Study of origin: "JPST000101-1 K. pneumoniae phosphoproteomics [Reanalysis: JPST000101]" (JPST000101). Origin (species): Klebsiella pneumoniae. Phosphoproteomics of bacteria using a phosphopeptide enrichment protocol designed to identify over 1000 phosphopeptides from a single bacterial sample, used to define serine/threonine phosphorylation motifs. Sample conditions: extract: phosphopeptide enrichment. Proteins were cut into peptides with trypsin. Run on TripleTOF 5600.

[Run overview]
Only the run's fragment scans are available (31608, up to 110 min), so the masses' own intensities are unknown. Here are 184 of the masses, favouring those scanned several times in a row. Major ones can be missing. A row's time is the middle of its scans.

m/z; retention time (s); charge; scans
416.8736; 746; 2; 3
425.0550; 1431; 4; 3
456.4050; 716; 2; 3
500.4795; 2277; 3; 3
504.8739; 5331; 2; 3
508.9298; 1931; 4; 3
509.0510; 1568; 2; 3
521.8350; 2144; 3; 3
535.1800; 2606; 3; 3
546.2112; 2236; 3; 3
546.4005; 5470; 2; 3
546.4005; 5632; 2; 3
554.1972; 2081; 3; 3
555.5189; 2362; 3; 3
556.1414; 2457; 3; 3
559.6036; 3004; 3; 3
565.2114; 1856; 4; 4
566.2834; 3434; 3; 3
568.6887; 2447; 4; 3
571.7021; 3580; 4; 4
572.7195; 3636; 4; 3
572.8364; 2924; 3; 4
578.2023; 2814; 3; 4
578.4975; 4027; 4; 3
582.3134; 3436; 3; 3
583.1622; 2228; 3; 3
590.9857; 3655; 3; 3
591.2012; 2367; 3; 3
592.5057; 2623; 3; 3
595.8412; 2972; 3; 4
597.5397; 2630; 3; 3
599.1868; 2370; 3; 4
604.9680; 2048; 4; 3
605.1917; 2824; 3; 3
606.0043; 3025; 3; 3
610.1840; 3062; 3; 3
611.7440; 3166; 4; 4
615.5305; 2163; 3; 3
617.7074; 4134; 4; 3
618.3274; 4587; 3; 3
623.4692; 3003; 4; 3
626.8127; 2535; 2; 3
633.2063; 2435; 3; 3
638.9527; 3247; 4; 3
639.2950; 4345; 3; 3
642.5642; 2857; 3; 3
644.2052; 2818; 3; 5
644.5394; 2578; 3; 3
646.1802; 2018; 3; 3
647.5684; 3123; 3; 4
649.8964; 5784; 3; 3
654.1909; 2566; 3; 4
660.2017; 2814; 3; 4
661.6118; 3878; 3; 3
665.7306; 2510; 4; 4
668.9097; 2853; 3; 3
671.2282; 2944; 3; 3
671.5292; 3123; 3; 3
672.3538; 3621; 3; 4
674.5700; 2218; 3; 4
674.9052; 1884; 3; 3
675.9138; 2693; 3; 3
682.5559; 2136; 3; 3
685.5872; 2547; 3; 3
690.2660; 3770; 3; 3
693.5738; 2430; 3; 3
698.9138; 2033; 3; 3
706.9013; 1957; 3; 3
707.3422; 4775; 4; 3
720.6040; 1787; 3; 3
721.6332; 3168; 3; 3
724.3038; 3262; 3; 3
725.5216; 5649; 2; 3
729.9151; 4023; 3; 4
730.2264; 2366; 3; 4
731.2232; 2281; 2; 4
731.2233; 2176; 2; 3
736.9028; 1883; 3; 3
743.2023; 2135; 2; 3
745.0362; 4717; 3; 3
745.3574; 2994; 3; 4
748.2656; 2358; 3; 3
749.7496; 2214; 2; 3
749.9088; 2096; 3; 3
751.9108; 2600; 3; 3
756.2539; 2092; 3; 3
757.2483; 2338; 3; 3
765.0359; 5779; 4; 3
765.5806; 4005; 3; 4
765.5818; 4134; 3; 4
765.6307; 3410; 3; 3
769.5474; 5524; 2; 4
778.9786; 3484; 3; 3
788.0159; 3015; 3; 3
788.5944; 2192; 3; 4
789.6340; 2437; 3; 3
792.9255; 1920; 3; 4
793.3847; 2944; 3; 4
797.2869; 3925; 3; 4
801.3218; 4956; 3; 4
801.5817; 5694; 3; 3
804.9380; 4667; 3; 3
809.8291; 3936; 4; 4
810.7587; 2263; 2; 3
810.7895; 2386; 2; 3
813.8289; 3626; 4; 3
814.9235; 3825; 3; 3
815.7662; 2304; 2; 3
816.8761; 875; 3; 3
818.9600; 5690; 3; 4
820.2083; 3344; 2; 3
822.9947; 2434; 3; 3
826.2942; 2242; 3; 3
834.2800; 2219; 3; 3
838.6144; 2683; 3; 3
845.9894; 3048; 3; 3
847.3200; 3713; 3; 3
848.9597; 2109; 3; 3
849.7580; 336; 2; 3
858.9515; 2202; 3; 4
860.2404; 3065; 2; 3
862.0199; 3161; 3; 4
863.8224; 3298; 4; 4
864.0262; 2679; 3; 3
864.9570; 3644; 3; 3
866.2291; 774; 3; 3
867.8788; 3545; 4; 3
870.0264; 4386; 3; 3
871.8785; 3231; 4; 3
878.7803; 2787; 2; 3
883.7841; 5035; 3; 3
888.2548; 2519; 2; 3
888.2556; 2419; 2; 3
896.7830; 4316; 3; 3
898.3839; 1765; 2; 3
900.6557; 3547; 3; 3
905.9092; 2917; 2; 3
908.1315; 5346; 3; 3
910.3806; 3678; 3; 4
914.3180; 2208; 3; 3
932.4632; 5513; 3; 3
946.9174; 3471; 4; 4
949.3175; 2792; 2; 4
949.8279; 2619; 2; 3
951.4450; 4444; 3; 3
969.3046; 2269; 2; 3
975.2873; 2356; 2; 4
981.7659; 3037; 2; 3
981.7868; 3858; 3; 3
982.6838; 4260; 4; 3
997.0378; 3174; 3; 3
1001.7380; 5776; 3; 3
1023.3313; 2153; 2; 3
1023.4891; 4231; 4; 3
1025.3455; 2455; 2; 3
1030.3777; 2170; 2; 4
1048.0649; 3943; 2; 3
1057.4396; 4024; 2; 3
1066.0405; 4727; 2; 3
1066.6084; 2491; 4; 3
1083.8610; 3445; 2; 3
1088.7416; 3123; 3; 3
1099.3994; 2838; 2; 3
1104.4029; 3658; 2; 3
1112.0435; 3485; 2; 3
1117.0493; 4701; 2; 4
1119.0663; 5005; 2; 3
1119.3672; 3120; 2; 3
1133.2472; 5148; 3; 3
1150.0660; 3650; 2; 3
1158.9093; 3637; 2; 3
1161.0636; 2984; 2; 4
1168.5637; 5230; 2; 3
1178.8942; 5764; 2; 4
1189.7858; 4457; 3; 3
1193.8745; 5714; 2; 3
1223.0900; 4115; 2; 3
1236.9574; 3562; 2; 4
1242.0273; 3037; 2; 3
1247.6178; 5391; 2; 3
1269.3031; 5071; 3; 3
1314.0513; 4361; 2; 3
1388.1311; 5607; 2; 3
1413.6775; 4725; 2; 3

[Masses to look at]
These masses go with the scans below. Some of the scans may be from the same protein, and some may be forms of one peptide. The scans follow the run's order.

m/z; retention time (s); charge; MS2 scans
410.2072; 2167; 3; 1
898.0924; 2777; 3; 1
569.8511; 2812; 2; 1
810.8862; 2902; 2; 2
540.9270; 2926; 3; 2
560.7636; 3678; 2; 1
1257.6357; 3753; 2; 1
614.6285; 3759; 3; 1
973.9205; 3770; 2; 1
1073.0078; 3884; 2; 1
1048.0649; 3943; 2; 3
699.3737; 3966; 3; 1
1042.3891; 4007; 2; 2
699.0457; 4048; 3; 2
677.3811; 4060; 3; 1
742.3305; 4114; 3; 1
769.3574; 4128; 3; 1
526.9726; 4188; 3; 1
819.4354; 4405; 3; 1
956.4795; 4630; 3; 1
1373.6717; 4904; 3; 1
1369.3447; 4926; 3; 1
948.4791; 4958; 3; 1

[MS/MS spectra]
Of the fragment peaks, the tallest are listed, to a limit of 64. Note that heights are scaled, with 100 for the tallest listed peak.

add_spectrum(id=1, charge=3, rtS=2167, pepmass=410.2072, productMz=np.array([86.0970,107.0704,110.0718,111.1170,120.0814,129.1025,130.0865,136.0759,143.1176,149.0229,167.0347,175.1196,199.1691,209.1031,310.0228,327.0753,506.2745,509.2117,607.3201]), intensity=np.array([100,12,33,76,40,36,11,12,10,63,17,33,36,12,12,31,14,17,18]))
Putative IDs:
1. HADNALTFSPR (99%)
Source protein: a variant or close relative of Large ribosomal subunit protein uL6 (rplF, A6TEV7)
Fragment assignments:
| m/z | ion |
|---|---|
| 86.0970 | Imm-L/I |
| 110.0718 | Imm-H |
| 120.0814 | Imm-F |
| 175.1196 | y1+ |
| 209.1031 | b2+ |
| 506.2745 | y4+ |
| 509.2117 | b5+ |
| 607.3201 | y5+ |

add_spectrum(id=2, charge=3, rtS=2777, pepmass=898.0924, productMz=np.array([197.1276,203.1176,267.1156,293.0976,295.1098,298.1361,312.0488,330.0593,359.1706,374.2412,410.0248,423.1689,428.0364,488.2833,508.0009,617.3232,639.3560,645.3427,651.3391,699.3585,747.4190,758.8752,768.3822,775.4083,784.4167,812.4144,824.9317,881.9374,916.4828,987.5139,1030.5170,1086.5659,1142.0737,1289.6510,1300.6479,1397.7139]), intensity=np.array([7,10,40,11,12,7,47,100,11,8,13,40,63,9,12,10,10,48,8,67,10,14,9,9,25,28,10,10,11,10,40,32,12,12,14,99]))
Putative IDs:
1. M(ox)FQLS(ph)VQDIHPGQQAGNKEEAIR (90%)
Source protein: Multiphosphoryl transfer protein (fruB, A0A658GRQ3)
Fragment assignments:
| m/z | ion |
|---|---|
| 267.1156 | a2+ |
| 295.1098 | b2+ |
| 359.1706 | b3-CH4SO+ |
| 423.1689 | b3+ |
| 488.2833 | y4+ |
| 617.3232 | y5+ |
| 699.3585 | y13++ |
| 758.8752 | y14-H2O++ |
| 881.9374 | y16++ |
| 916.4828 | y8+ |
| 987.5139 | y9+ |
| 1086.5659 | y20-H3PO4++ |
| 1300.6479 | y12+ |
| 1397.7139 | y13+ |

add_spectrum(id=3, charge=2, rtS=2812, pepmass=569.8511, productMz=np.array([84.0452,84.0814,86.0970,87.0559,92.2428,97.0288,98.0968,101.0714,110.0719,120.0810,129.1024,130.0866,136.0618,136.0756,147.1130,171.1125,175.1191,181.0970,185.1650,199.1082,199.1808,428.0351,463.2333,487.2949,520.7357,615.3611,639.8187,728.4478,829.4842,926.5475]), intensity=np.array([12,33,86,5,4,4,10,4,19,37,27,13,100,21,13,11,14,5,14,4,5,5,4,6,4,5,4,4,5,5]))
Putative IDs:
1. VLPTLQAIQR (99%)
Source protein: Catalase-peroxidase (katG, A6T9H9)
Fragment assignments:
| m/z | ion |
|---|---|
| 84.0452 | Imm-Q-NH3 |
| 86.0970 | Imm-L/I |
| 101.0714 | Imm-Q |
| 175.1191 | y1+ |
| 185.1650 | a2+ |
| 487.2949 | y4+ |
| 615.3611 | y5+ |
| 728.4478 | y6+ |
| 829.4842 | y7+ |
| 926.5475 | y8+ |

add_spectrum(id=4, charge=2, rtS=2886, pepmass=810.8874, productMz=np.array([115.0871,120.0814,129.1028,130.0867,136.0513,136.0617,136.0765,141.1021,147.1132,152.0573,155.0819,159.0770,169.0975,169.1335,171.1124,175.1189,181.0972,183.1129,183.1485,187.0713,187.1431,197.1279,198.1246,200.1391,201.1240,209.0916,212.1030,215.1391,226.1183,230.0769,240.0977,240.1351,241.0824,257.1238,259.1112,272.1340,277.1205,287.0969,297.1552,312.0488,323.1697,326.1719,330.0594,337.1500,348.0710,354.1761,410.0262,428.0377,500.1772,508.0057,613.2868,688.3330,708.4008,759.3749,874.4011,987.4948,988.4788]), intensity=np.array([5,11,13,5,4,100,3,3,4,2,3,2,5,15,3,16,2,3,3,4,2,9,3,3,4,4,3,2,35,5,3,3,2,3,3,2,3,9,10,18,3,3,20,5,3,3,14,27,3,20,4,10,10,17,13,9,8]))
Putative IDs:
1. DNGFTVLDAGQVNDR (99%)
Source protein: Agmatinase (speB, A6TDU9)
Fragment assignments:
| m/z | ion |
|---|---|
| 120.0814 | Imm-F |
| 175.1189 | y1+ |
| 230.0769 | b2+ |
| 272.1340 | y2-H2O+ |
| 287.0969 | b3+ |
| 688.3330 | y6+ |
| 759.3749 | y7+ |
| 874.4011 | y8+ |

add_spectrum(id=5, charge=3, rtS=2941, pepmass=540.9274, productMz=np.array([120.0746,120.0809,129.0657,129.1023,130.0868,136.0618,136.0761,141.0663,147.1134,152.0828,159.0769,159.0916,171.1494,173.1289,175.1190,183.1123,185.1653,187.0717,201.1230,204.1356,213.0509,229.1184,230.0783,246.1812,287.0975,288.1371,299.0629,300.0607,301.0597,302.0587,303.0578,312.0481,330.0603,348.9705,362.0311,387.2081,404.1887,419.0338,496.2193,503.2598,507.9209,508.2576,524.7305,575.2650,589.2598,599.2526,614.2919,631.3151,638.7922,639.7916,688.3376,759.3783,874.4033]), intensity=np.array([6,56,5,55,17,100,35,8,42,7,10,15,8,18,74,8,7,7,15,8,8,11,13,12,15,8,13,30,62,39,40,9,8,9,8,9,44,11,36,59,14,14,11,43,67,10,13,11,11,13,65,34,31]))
The same neutral mass as scan 4, in a different charge state. The peaks in common include scan 4's b2+, b3+, y1+, y6+, y7+ and y8+.
Putative IDs:
1. DNGFTVLDAGQVNDR (99%)
Source protein: Agmatinase (speB, A6TDU9)
Fragment assignments:
| m/z | ion |
|---|---|
| 120.0809 | Imm-F |
| 175.1190 | y1+ |
| 213.0509 | b2-NH3+ |
| 230.0783 | b2+ |
| 287.0975 | b3+ |
| 404.1887 | y3+ |
| 503.2598 | y4+ |
| 614.2919 | y5-NH3+ |
| 631.3151 | y5+ |
| 688.3376 | y6+ |
| 759.3783 | y7+ |
| 874.4033 | y8+ |

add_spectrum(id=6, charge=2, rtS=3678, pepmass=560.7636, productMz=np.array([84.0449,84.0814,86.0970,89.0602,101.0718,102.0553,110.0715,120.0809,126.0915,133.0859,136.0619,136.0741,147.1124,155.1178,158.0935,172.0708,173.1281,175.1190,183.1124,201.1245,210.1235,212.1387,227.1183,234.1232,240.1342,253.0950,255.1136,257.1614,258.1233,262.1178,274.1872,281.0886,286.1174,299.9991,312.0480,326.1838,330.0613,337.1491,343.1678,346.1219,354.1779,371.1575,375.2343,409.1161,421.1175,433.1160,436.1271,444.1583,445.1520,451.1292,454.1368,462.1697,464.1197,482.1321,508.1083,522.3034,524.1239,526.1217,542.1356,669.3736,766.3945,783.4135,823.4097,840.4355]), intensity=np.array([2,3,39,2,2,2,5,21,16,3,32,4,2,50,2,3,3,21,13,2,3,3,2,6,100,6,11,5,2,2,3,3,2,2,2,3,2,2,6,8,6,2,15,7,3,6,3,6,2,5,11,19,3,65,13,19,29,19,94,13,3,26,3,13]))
Putative IDs:
1. S(ph)LGNFFTVR (99%)
Source protein: Cysteine--tRNA ligase (cysS, A6T5R2)
Fragment assignments:
| m/z | ion |
|---|---|
| 86.0970 | Imm-L/I |
| 120.0809 | Imm-F |
| 158.0935 | y1-NH3+ |
| 175.1190 | y1+ |
| 183.1124 | b2-H3PO4+ |
| 240.1342 | b3-H3PO4+ |
| 253.0950 | a2+ |
| 257.1614 | y2-NH3+ |
| 274.1872 | y2+ |
| 281.0886 | b2+ |
| 326.1838 | y5-H2O++ |
| 354.1779 | b4-H3PO4+ |
| 375.2343 | y3+ |
| 522.3034 | y4+ |
| 669.3736 | y5+ |
| 766.3945 | y6-NH3+ |
| 783.4135 | y6+ |
| 823.4097 | y7-NH3+ |
| 840.4355 | y7+ |

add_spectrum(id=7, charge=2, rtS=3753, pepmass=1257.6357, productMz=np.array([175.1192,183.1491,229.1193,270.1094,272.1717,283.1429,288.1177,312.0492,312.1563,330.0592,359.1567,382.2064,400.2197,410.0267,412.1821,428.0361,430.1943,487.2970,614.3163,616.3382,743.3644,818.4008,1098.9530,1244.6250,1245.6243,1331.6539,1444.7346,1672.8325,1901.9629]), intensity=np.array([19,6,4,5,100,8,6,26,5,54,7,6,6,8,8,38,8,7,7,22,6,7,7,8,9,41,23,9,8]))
Putative IDs:
1. AASEAIAEVEVISANQLSDEQLAR (99%)
Source protein: ATP synthase subunit delta (atpH, A6TG39)
Fragment assignments:
| m/z | ion |
|---|---|
| 175.1192 | y1+ |
| 270.1094 | internal-ASE-H2O |
| 288.1177 | internal-ASE |
| 359.1567 | b4+ |
| 412.1821 | b5-H2O+ |
| 430.1943 | b5+ |
| 487.2970 | y4+ |
| 614.3163 | b7+ |
| 616.3382 | y5+ |
| 743.3644 | b8+ |
| 818.4008 | y7+ |
| 1244.6250 | y11+ |
| 1245.6243 | y11+ iso1 |
| 1331.6539 | y12+ |
| 1444.7346 | y13+ |
| 1672.8325 | y15+ |

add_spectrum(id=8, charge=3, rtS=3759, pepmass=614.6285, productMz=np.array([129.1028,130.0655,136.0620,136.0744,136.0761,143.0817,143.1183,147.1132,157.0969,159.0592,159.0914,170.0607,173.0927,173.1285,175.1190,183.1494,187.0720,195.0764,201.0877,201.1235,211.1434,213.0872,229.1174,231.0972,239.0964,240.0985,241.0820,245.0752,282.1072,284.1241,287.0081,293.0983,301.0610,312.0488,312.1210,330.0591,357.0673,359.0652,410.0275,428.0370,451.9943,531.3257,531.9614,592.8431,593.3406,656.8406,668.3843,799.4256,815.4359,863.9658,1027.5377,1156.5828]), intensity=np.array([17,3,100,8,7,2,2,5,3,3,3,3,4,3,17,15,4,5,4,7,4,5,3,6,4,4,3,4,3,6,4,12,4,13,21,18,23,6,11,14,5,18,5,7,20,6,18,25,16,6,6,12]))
Putative IDs:
1. EEAAEGVEDIMHTLAAR (90%)
Source protein: Zinc uptake regulation protein (zur, A0A377WCX6)
Fragment assignments:
| m/z | ion |
|---|---|
| 175.1190 | y1+ |
| 231.0972 | a2+ |
| 241.0820 | b2-H2O+ |
| 312.1210 | b3-H2O+ |
| 531.3257 | y5+ |
| 656.8406 | y12++ |
| 668.3843 | y6+ |
| 799.4256 | y7+ |
| 1027.5377 | y9+ |
| 1156.5828 | y10+ |

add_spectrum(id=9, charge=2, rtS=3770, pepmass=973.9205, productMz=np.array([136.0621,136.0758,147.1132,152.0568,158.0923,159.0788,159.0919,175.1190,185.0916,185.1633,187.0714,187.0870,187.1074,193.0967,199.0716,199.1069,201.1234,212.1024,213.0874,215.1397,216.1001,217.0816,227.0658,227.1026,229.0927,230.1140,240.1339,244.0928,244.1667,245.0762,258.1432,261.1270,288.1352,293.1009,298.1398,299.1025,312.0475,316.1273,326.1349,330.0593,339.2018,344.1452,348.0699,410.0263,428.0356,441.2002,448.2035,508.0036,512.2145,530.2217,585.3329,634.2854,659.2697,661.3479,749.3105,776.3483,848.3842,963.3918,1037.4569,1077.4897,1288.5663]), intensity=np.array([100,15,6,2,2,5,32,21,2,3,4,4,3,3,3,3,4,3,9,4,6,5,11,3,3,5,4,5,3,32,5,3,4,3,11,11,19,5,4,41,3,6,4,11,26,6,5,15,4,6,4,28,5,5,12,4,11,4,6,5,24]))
Putative IDs:
1. EDVWEPDLDVDWGDEK (99%)
Source protein: Catalase-peroxidase (katG, A6T9H9)
Fragment assignments:
| m/z | ion |
|---|---|
| 147.1132 | y1+ |
| 159.0919 | Imm-W |
| 217.0816 | a2+ |
| 227.0658 | b2-H2O+ |
| 245.0762 | b2+ |
| 258.1432 | y2-H2O+ |
| 326.1349 | b3-H2O+ |
| 344.1452 | b3+ |
| 441.2002 | internal-PDLD |
| 448.2035 | y4+ |
| 512.2145 | b4-H2O+ |
| 530.2217 | b4+ |
| 634.2854 | y5+ |
| 659.2697 | b5+ |
| 749.3105 | y6+ |
| 848.3842 | y7+ |
| 963.3918 | y8+ |
| 1288.5663 | y11+ |

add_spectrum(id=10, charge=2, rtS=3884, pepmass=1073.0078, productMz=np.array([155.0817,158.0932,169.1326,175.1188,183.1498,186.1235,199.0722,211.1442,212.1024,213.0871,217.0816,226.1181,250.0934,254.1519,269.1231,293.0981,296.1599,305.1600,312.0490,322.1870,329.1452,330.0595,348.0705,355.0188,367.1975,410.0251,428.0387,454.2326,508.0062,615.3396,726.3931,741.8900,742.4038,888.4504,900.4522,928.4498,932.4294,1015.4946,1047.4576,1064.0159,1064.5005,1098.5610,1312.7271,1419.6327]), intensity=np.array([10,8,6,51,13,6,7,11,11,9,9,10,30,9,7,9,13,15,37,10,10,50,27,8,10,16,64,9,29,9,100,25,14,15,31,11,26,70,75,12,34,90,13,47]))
Putative IDs:
1. DTETSERLDGLSDAFSVFR (99%)
Source protein: Succinate dehydrogenase iron-sulfur subunit (sdhB, A6T6F3)
Fragment assignments:
| m/z | ion |
|---|---|
| 158.0932 | y1-NH3+ |
| 175.1188 | y1+ |
| 199.0722 | b2-H2O+ |
| 217.0816 | b2+ |
| 305.1600 | y2-NH3+ |
| 322.1870 | y2+ |
| 726.3931 | y6+ |
| 741.8900 | y13++ |
| 900.4522 | y16++ |
| 928.4498 | y8+ |
| 932.4294 | b8+ |
| 1015.4946 | y18++ |
| 1047.4576 | b9+ |
| 1064.5005 | parent-NH3++ |
| 1098.5610 | y10+ |
| 1419.6327 | b13+ |

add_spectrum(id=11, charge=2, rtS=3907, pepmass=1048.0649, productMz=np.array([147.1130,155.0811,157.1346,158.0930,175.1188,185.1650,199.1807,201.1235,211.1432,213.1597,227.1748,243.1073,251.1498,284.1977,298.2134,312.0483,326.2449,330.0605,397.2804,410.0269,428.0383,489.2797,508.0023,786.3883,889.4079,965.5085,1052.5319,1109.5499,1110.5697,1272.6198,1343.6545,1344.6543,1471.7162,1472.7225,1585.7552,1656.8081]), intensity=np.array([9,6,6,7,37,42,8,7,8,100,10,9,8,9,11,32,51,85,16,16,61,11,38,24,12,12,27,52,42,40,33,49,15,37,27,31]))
Putative IDs:
1. IVIIANGAAYGSESLFNSLR (99%)
Source protein: Protein YchN (ETF13_20435, A0A483MBX0)
Fragment assignments:
| m/z | ion |
|---|---|
| 158.0930 | y1-NH3+ |
| 175.1188 | y1+ |
| 185.1650 | a2+ |
| 199.1807 | internal-II-CO |
| 201.1235 | internal-SL |
| 213.1597 | b2+ |
| 227.1748 | internal-II |
| 243.1073 | internal-ANG |
| 298.2134 | internal-IIA |
| 326.2449 | b3+ |
| 397.2804 | internal-VIIA |
| 489.2797 | y4+ |
| 965.5085 | y8+ |
| 1052.5319 | y9+ |
| 1109.5499 | y10+ |
| 1272.6198 | y11+ |
| 1343.6545 | y12+ |
| 1344.6543 | y12+ iso1 |
| 1471.7162 | y14+ |
| 1585.7552 | y15+ |
| 1656.8081 | y16+ |

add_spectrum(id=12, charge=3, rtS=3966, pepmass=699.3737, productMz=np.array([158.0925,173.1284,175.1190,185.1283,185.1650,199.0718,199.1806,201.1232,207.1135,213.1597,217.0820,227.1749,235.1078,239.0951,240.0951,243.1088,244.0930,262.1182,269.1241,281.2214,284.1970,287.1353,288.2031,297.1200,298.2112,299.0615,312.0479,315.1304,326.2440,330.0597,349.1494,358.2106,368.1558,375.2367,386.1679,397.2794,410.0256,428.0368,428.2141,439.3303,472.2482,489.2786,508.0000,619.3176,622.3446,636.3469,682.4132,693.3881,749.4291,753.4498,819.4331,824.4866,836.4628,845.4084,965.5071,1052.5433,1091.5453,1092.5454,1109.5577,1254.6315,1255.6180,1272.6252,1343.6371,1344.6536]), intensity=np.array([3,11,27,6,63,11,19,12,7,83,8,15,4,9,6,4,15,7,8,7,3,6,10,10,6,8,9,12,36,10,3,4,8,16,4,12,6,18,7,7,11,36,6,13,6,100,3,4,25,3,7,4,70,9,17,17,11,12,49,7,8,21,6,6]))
Against scan 11, this peptide measures about 0.98 Da heavier. Shared peaks include scan 11's b2+, b3+, y1+, y4+, y8+, y9+, y10+ and y11+.
Putative IDs:
1. IVIIAN(deam)GAAYGSESLFNSLR (95%)
Source protein: Protein YchN (ETF13_20435, A0A483MBX0)
Fragment assignments:
| m/z | ion |
|---|---|
| 158.0925 | y1-NH3+ |
| 173.1284 | internal-SL-CO |
| 175.1190 | y1+ |
| 185.1283 | internal-IA |
| 185.1650 | a2+ |
| 199.0718 | internal-SE-H2O |
| 199.1806 | internal-II-CO |
| 201.1232 | internal-SL |
| 207.1135 | internal-AY-CO |
| 213.1597 | b2+ |
| 217.0820 | internal-SE |
| 227.1749 | internal-II |
| 235.1078 | internal-AY |
| 244.0930 | internal-AN(deam)G |
| 262.1182 | internal-FN |
| 288.2031 | y2+ |
| 298.2112 | internal-IIA |
| 315.1304 | internal-AN(deam)GA |
| 326.2440 | b3+ |
| 349.1494 | internal-FNS |
| 358.2106 | y3-NH3+ |
| 375.2367 | y3+ |
| 397.2794 | internal-VIIA |
| 439.3303 | b4+ |
| 472.2482 | y4-NH3+ |
| 489.2786 | y4+ |
| 619.3176 | y5-NH3+ |
| 636.3469 | y5+ |
| 682.4132 | b7+ |
| 749.4291 | y6+ |
| 753.4498 | b8+ |
| 819.4331 | y7-NH3+ |
| 824.4866 | b9+ |
| 836.4628 | y7+ |
| 965.5071 | y8+ |
| 1052.5433 | y9+ |
| 1091.5453 | y10-H2O+ |
| 1092.5454 | y10-H2O+ iso1 |
| 1109.5577 | y10+ |
| 1272.6252 | y11+ |

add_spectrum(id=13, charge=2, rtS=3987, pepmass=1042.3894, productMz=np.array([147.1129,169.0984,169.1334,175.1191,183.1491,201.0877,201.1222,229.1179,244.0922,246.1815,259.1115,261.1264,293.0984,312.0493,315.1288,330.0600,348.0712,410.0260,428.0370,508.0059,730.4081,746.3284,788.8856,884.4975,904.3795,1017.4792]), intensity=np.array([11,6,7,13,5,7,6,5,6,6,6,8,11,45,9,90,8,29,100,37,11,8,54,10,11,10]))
Putative IDs: no confident match

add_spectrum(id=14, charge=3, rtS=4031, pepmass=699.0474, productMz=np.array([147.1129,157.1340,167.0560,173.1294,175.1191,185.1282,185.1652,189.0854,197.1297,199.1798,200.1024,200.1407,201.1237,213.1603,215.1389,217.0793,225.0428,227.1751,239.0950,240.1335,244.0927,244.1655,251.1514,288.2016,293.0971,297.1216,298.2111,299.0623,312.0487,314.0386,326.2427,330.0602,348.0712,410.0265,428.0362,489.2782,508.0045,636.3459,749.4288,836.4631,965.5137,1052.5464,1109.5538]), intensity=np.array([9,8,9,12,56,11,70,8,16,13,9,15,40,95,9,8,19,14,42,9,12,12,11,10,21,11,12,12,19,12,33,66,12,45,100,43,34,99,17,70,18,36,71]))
Same neutral mass as scan 11, at another charge, but 2 min later. Shared peaks include that scan's b2+, b3+, y1+, y4+, y8+, y9+ and y10+.
Putative IDs:
1. IVIIANGAAYGSESLFNSLR (99%)
Source protein: Protein YchN (ETF13_20435, A0A483MBX0)
Fragment assignments:
| m/z | ion |
|---|---|
| 157.1340 | internal-IA-CO |
| 173.1294 | internal-SL-CO |
| 175.1191 | y1+ |
| 185.1282 | internal-IA |
| 185.1652 | a2+ |
| 199.1798 | internal-II-CO |
| 200.1024 | internal-GAA |
| 201.1237 | internal-SL |
| 213.1603 | b2+ |
| 227.1751 | internal-II |
| 288.2016 | y2+ |
| 298.2111 | internal-IIA |
| 326.2427 | b3+ |
| 489.2782 | y4+ |
| 636.3459 | y5+ |
| 749.4288 | y6+ |
| 836.4631 | y7+ |
| 965.5137 | y8+ |
| 1052.5464 | y9+ |
| 1109.5538 | y10+ |

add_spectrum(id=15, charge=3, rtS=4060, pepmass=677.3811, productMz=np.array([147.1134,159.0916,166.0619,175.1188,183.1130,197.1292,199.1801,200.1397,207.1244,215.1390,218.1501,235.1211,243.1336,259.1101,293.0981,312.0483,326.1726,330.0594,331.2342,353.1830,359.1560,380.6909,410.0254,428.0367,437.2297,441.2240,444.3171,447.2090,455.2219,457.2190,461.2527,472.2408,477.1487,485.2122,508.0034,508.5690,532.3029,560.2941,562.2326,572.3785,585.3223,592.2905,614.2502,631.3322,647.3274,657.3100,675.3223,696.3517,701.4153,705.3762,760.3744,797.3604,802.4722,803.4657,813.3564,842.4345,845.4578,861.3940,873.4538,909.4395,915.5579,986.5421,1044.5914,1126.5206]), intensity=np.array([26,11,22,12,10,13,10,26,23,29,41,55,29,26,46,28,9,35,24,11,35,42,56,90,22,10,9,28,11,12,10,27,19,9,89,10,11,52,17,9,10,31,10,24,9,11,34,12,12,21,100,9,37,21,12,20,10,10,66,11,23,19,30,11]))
Putative IDs:
1. ATHHIAEIIEITEQLIAK (85%)
2. ATHHIAEIIELTEQLIAK (10%)
Source protein: Cysteine--tRNA ligase (cysS, A6T5R2)
Fragment assignments, assuming the first:
| m/z | ion |
|---|---|
| 147.1134 | y1+ |
| 200.1397 | y2-H2O+ |
| 218.1501 | y2+ |
| 331.2342 | y3+ |
| 359.1560 | internal-TEQ |
| 380.6909 | b7++ |
| 437.2297 | b8++ |
| 444.3171 | y4+ |
| 447.2090 | b4+ |
| 472.2408 | internal-ITEQ |
| 532.3029 | a5+ |
| 560.2941 | b5+ |
| 572.3785 | y5+ |
| 631.3322 | b6+ |
| 701.4153 | y6+ |
| 760.3744 | b7+ |
| 802.4722 | y7+ |
| 845.4578 | a8+ |
| 873.4538 | b8+ |
| 915.5579 | y8+ |
| 986.5421 | b9+ |
| 1044.5914 | y9+ |

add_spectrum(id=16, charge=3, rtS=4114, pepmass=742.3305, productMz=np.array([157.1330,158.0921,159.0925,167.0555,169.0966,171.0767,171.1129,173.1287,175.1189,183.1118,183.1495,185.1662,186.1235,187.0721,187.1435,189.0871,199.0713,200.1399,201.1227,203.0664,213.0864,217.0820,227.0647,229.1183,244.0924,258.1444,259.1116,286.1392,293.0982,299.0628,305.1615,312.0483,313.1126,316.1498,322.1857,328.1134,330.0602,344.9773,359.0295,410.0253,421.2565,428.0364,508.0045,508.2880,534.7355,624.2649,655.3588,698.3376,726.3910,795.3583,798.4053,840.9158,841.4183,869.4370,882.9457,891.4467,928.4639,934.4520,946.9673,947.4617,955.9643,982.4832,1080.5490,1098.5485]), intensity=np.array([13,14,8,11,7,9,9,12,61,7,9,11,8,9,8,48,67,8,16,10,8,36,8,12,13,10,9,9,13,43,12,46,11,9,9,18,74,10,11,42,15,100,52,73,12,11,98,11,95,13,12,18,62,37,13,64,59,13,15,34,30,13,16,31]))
Relative to scan 10, this peptide measures about 79.97 Da heavier. Recurring here: that scan's b2+, y1+, y2+, y6+, y8+ and y10+.
Putative IDs:
1. DTETS(ph)ERLDGLSDAFSVFR (90%)
2. DTET(ph)SERLDGLSDAFSVFR (5%)
Source protein: Succinate dehydrogenase iron-sulfur subunit (sdhB, A6T6F3)
Fragment assignments, assuming the first:
| m/z | ion |
|---|---|
| 158.0921 | y1-NH3+ |
| 171.1129 | internal-GL |
| 173.1287 | internal-LS-CO |
| 175.1189 | y1+ |
| 183.1118 | internal-LS-H2O |
| 187.0721 | internal-DA |
| 189.0871 | a2+ |
| 199.0713 | b2-H2O+ |
| 201.1227 | internal-LS |
| 203.0664 | internal-SD |
| 217.0820 | b2+ |
| 229.1183 | internal-LD |
| 258.1444 | internal-GLS |
| 286.1392 | internal-LDG |
| 305.1615 | y2-NH3+ |
| 316.1498 | internal-LSD |
| 322.1857 | y2+ |
| 328.1134 | b3-H2O+ |
| 421.2565 | y3+ |
| 508.2880 | y4+ |
| 655.3588 | y5+ |
| 726.3910 | y6+ |
| 840.9158 | y15-H3PO4++ |
| 841.4183 | y7+ |
| 891.4467 | y16-H3PO4++ |
| 928.4639 | y8+ |
| 955.9643 | y17-H3PO4++ |
| 1080.5490 | y10-H2O+ |
| 1098.5485 | y10+ |

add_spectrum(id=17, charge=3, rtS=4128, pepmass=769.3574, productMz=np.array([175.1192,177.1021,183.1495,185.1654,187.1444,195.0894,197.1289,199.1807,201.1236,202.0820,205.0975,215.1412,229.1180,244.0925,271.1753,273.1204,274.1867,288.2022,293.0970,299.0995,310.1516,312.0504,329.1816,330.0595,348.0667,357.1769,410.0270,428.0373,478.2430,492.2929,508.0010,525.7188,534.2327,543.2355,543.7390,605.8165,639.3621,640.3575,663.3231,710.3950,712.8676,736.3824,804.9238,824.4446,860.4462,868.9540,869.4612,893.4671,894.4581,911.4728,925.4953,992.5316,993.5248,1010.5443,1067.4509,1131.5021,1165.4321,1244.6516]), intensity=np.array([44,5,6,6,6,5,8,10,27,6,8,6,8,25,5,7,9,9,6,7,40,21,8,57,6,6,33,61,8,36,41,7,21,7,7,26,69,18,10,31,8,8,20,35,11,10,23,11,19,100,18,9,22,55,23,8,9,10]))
Putative IDs:
1. ST(ph)LGHQYDNSLVSNAFGFLR (50%)
2. S(ph)TLGHQYDNSLVSNAFGFLR (45%)
Source protein: Agmatinase (speB, A6TDU9)
Fragment assignments, assuming the first:
| m/z | ion |
|---|---|
| 175.1192 | y1+ |
| 177.1021 | internal-FG-CO |
| 195.0894 | internal-GH |
| 201.1236 | internal-SL |
| 202.0820 | internal-NS |
| 205.0975 | internal-FG |
| 271.1753 | y2-NH3+ |
| 273.1204 | internal-SNA |
| 288.2022 | y2+ |
| 478.2430 | b5-H3PO4+ |
| 492.2929 | y4+ |
| 543.2355 | b10-H3PO4++ |
| 543.7390 | b10-H3PO4++ iso1 |
| 639.3621 | y5+ |
| 710.3950 | y6+ |
| 824.4446 | y7+ |
| 893.4671 | y8-H2O+ |
| 911.4728 | y8+ |
| 992.5316 | y9-H2O+ |
| 993.5248 | y9-NH3+ |
| 1010.5443 | y9+ |
| 1165.4321 | b10-H2O+ |

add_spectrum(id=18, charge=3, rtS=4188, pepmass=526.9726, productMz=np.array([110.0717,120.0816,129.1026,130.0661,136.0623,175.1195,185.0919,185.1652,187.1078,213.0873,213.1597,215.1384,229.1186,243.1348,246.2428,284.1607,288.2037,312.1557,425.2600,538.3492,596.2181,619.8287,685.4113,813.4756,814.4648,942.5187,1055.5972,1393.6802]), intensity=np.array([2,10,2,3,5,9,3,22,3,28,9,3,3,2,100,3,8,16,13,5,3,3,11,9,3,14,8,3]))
Putative IDs:
1. VLPDVLEQFIHLR (99%)
Source protein: ATP synthase subunit delta (atpH, A6TG39)
Fragment assignments:
| m/z | ion |
|---|---|
| 110.0717 | Imm-H |
| 120.0816 | Imm-F |
| 175.1195 | y1+ |
| 185.1652 | a2+ |
| 213.1597 | b2+ |
| 288.2037 | y2+ |
| 312.1557 | internal-PDV |
| 425.2600 | y3+ |
| 538.3492 | y4+ |
| 685.4113 | y5+ |
| 813.4756 | y6+ |
| 942.5187 | y7+ |
| 1055.5972 | y8+ |

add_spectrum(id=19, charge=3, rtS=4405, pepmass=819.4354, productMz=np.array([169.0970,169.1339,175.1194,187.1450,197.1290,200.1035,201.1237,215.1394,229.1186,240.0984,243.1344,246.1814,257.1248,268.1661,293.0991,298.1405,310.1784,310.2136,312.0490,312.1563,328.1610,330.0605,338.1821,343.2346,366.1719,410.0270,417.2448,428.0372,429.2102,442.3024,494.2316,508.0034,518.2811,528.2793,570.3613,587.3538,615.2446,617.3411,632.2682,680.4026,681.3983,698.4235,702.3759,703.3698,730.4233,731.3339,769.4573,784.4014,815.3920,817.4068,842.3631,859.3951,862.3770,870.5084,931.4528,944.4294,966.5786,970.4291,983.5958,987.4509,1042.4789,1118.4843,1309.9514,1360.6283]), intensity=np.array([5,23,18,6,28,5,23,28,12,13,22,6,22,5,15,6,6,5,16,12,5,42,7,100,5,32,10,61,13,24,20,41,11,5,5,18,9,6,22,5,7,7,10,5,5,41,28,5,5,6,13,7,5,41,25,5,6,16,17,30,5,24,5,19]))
Putative IDs:
1. PAEGYNVQQMLEILTAQQVPVK (99%)
Source protein: Protein YchN (ETF13_20435, A0A483MBX0)
Fragment assignments:
| m/z | ion |
|---|---|
| 169.0970 | b2+ |
| 169.1339 | internal-VP-CO |
| 187.1450 | internal-LT-CO |
| 197.1290 | internal-VP |
| 200.1035 | internal-AQ |
| 215.1394 | internal-LT |
| 243.1344 | internal-LE |
| 246.1814 | y2+ |
| 257.1248 | internal-QQ |
| 298.1405 | b3+ |
| 328.1610 | internal-AQQ |
| 343.2346 | y3+ |
| 429.2102 | internal-TAQQ |
| 442.3024 | y4+ |
| 570.3613 | y5+ |
| 615.2446 | b6-NH3+ |
| 632.2682 | b6+ |
| 681.3983 | y6-NH3+ |
| 698.4235 | y6+ |
| 731.3339 | b7+ |
| 769.4573 | y7+ |
| 842.3631 | b8-NH3+ |
| 859.3951 | b8+ |
| 870.5084 | y8+ |
| 970.4291 | b9-NH3+ |
| 983.5958 | y9+ |
| 987.4509 | b9+ |
| 1118.4843 | b10+ |
| 1360.6283 | b12+ |

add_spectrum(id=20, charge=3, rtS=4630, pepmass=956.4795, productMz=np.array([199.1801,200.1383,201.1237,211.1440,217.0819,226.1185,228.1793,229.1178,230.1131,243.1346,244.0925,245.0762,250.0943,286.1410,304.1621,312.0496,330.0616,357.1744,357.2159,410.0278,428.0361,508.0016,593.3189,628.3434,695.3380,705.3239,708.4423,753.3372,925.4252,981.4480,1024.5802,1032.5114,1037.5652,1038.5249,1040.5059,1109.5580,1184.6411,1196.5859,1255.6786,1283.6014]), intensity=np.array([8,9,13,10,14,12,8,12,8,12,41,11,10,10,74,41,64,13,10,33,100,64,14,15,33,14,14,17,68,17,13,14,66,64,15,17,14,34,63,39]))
Putative IDs:
1. RVPLLEVDDFALSESSAITEYLDER (90%)
Source protein: Glutathione S-transferase (yfcF, A0A377XUK2)
Fragment assignments:
| m/z | ion |
|---|---|
| 201.1237 | internal-LS |
| 211.1440 | internal-PL |
| 217.0819 | internal-SE |
| 228.1793 | a2+ |
| 229.1178 | internal-EV |
| 243.1346 | internal-LE |
| 245.0762 | internal-DE |
| 304.1621 | y2+ |
| 628.3434 | b11++ |
| 695.3380 | y5+ |
| 708.4423 | b6+ |
| 925.4252 | y7+ |
| 1037.5652 | b9+ |
| 1038.5249 | y8+ |
| 1109.5580 | y9+ |
| 1184.6411 | b10+ |
| 1196.5859 | y10+ |
| 1255.6786 | b11+ |
| 1283.6014 | y11+ |

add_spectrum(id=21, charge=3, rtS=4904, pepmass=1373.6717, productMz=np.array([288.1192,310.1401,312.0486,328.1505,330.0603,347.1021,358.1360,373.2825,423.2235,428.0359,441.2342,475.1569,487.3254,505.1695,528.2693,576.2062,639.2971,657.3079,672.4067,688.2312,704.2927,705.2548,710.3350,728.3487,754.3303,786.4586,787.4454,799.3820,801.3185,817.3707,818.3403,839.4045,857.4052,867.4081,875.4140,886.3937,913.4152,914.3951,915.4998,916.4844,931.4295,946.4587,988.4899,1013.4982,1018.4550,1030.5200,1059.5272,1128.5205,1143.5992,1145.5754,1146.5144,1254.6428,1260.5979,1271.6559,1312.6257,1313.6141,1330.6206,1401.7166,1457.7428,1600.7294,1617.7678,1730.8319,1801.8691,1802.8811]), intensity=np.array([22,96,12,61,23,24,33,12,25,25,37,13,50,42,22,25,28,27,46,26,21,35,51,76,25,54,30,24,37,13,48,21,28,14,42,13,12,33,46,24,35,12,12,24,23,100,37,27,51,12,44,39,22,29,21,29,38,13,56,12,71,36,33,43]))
Putative IDs:
1. NDQM(ox)AELLSGALAPETLSEAFIAIC(cam)GEQLDENGQNLIK (99%)
Source protein: ATP synthase subunit delta (atpH, A6TG39)
Fragment assignments:
| m/z | ion |
|---|---|
| 288.1192 | internal-SEA |
| 310.1401 | internal-PET-H2O |
| 328.1505 | internal-PET |
| 347.1021 | internal-C(cam)GE |
| 358.1360 | b3+ |
| 373.2825 | y3+ |
| 441.2342 | internal-PETL |
| 487.3254 | y4+ |
| 505.1695 | b4+ |
| 528.2693 | internal-PETLS |
| 576.2062 | b5+ |
| 657.3079 | internal-PETLSE |
| 672.4067 | y6+ |
| 688.2312 | b6-NH3+ |
| 705.2548 | b6+ |
| 786.4586 | y7+ |
| 801.3185 | b7-NH3+ |
| 818.3403 | b7+ |
| 857.4052 | y15-NH3++ |
| 913.4152 | b8-H2O+ |
| 914.3951 | b8-NH3+ |
| 915.4998 | y8+ |
| 931.4295 | b8+ |
| 1013.4982 | y9-NH3+ |
| 1018.4550 | b9+ |
| 1030.5200 | y9+ |
| 1128.5205 | b11-H2O+ |
| 1143.5992 | y10+ |
| 1146.5144 | b11+ |
| 1254.6428 | y11-NH3+ |
| 1271.6559 | y11+ |
| 1312.6257 | b13-H2O+ |
| 1313.6141 | b13-NH3+ |
| 1330.6206 | b13+ |
| 1457.7428 | y13+ |
| 1600.7294 | y14-NH3+ |
| 1617.7678 | y14+ |
| 1730.8319 | y15+ |
| 1801.8691 | y16+ |
| 1802.8811 | y16+ iso1 |

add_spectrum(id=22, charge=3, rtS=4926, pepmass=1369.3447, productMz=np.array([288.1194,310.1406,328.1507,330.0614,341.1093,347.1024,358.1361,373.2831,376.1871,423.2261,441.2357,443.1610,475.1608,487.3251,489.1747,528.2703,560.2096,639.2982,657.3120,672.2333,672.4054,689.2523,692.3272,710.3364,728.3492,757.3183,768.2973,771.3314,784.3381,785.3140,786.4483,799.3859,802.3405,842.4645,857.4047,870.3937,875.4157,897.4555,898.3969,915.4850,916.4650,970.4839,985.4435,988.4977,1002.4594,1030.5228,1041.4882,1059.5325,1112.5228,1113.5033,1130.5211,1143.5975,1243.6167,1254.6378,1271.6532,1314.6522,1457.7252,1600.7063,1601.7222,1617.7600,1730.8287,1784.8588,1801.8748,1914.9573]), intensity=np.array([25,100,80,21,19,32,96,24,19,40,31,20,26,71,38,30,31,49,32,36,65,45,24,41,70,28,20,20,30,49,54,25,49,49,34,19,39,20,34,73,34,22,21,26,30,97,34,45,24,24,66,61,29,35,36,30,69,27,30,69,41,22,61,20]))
Putative IDs:
1. NDQMAELLSGALAPETLSEAFIAIC(cam)GEQLDENGQNLIK via the M+3 peak (99%)
Source protein: ATP synthase subunit delta (atpH, A6TG39)
Fragment assignments:
| m/z | ion |
|---|---|
| 288.1194 | internal-SEA |
| 310.1406 | internal-PET-H2O |
| 328.1507 | internal-PET |
| 341.1093 | b3-NH3+ |
| 347.1024 | internal-C(cam)GE |
| 358.1361 | b3+ |
| 373.2831 | y3+ |
| 441.2357 | internal-PETL |
| 475.1608 | internal-C(cam)GEQ |
| 487.3251 | y4+ |
| 489.1747 | b4+ |
| 528.2703 | internal-PETLS |
| 560.2096 | b5+ |
| 657.3120 | internal-PETLSE |
| 672.2333 | b6-NH3+ |
| 672.4054 | y6+ |
| 689.2523 | b6+ |
| 784.3381 | b7-H2O+ |
| 785.3140 | b7-NH3+ |
| 786.4483 | y7+ |
| 802.3405 | b7+ |
| 857.4047 | y15-NH3++ |
| 898.3969 | b8-NH3+ |
| 915.4850 | y8+ |
| 985.4435 | b9-NH3+ |
| 1002.4594 | b9+ |
| 1030.5228 | y9+ |
| 1112.5228 | b11-H2O+ |
| 1113.5033 | b11-NH3+ |
| 1130.5211 | b11+ |
| 1143.5975 | y10+ |
| 1243.6167 | b12+ |
| 1254.6378 | y11-NH3+ |
| 1271.6532 | y11+ |
| 1314.6522 | b13+ |
| 1457.7252 | y13+ |
| 1600.7063 | y14-NH3+ |
| 1601.7222 | y14-NH3+ iso1 |
| 1617.7600 | y14+ |
| 1730.8287 | y15+ |
| 1784.8588 | y16-NH3+ |
| 1801.8748 | y16+ |
| 1914.9573 | y17+ |

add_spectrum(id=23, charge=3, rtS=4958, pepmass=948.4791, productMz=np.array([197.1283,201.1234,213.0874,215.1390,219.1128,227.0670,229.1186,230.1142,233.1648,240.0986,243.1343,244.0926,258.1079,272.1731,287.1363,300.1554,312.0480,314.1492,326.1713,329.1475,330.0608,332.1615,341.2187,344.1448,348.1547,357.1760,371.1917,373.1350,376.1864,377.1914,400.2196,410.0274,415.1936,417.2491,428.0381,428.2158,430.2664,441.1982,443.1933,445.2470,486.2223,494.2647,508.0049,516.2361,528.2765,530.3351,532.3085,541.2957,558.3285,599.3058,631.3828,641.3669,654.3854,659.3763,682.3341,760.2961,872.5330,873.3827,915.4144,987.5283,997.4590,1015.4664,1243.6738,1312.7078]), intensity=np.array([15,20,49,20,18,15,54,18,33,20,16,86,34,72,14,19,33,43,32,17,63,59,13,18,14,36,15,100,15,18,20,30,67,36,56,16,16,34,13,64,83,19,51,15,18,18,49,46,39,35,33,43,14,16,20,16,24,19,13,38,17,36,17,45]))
Putative IDs:
1. DQELLTEDALDDLIPSFLLTGQQTPA (60%)
Source protein: ParB/RepB/Spo0J family plasmid partition protein (IE987_30805, A0A927DKH9), if the peptide is right
Fragment assignments:
| m/z | ion |
|---|---|
| 227.0670 | b2-NH3+ |
| 244.0926 | b2+ |
| 373.1350 | b3+ |
| 486.2223 | b4+ |
| 599.3058 | b5+ |
| 682.3341 | b6-H2O+ |
| 997.4590 | b9-H2O+ |
| 1015.4664 | b9+ |

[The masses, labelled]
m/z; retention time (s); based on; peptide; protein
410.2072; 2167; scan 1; HADNALTFSPR; a variant or close relative of rplF
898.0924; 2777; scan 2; M(ox)FQLS(ph)VQDIHPGQQAGNKEEAIR; fruB
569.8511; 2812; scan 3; VLPTLQAIQR; katG
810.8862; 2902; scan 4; DNGFTVLDAGQVNDR; speB
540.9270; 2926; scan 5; DNGFTVLDAGQVNDR; speB
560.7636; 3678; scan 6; S(ph)LGNFFTVR; cysS
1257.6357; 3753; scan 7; AASEAIAEVEVISANQLSDEQLAR; atpH
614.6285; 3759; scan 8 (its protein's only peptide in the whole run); EEAAEGVEDIMHTLAAR; zur (rests on one peptide)
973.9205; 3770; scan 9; EDVWEPDLDVDWGDEK; katG
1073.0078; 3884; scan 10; DTETSERLDGLSDAFSVFR; sdhB
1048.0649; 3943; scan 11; IVIIANGAAYGSESLFNSLR; Protein YchN (A0A483MBX0)
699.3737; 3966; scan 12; IVIIAN(deam)GAAYGSESLFNSLR; Protein YchN (A0A483MBX0)
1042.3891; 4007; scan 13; no label; -
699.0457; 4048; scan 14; IVIIANGAAYGSESLFNSLR; Protein YchN (A0A483MBX0)
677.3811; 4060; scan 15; ATHHIAEIIEITEQLIAK; cysS
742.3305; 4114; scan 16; DTETS(ph)ERLDGLSDAFSVFR (site uncertain); sdhB
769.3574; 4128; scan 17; ST(ph)LGHQYDNSLVSNAFGFLR (site uncertain); speB
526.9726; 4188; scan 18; VLPDVLEQFIHLR; atpH
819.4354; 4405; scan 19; PAEGYNVQQMLEILTAQQVPVK; Protein YchN (A0A483MBX0)
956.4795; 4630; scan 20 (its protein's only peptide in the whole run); RVPLLEVDDFALSESSAITEYLDER; yfcF (rests on one peptide)
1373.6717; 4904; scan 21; NDQM(ox)AELLSGALAPETLSEAFIAIC(cam)GEQLDENGQNLIK; atpH
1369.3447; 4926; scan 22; NDQMAELLSGALAPETLSEAFIAIC(cam)GEQLDENGQNLIK via the M+3 peak; atpH
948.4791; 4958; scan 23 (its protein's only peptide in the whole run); DQELLTEDALDDLIPSFLLTGQQTPA (uncertain); ParB/RepB/Spo0J family plasmid partition protein (A0A927DKH9), if the peptide is right (rests on one peptide)

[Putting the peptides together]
- Scans 3 and 9: 2 peptides of Catalase-peroxidase (katG, A6T9H9). These scans cover residues 186-201 and 509-518 of its 725 residues.
- Scans 4, 5 and 17: 2 peptides of Agmatinase (speB, A6TDU9). These scans cover residues 2-21 and 193-207 of its 306 residues.
- Scans 6 and 15: 2 peptides of Cysteine--tRNA ligase (cysS, A6T5R2). These scans cover residues 114-131 and 270-278 of its 461 residues.
- Scans 7, 18, 21 and 22: 3 peptides of ATP synthase subunit delta (atpH, A6TG39). These scans cover residues 41-78 and 88-124 of its 177 residues.
- Scans 11, 12, 14 and 19: 2 peptides of Protein YchN (ETF13_20435, A0A483MBX0). These scans cover residues 4-23 and 55-76 of its 117 residues.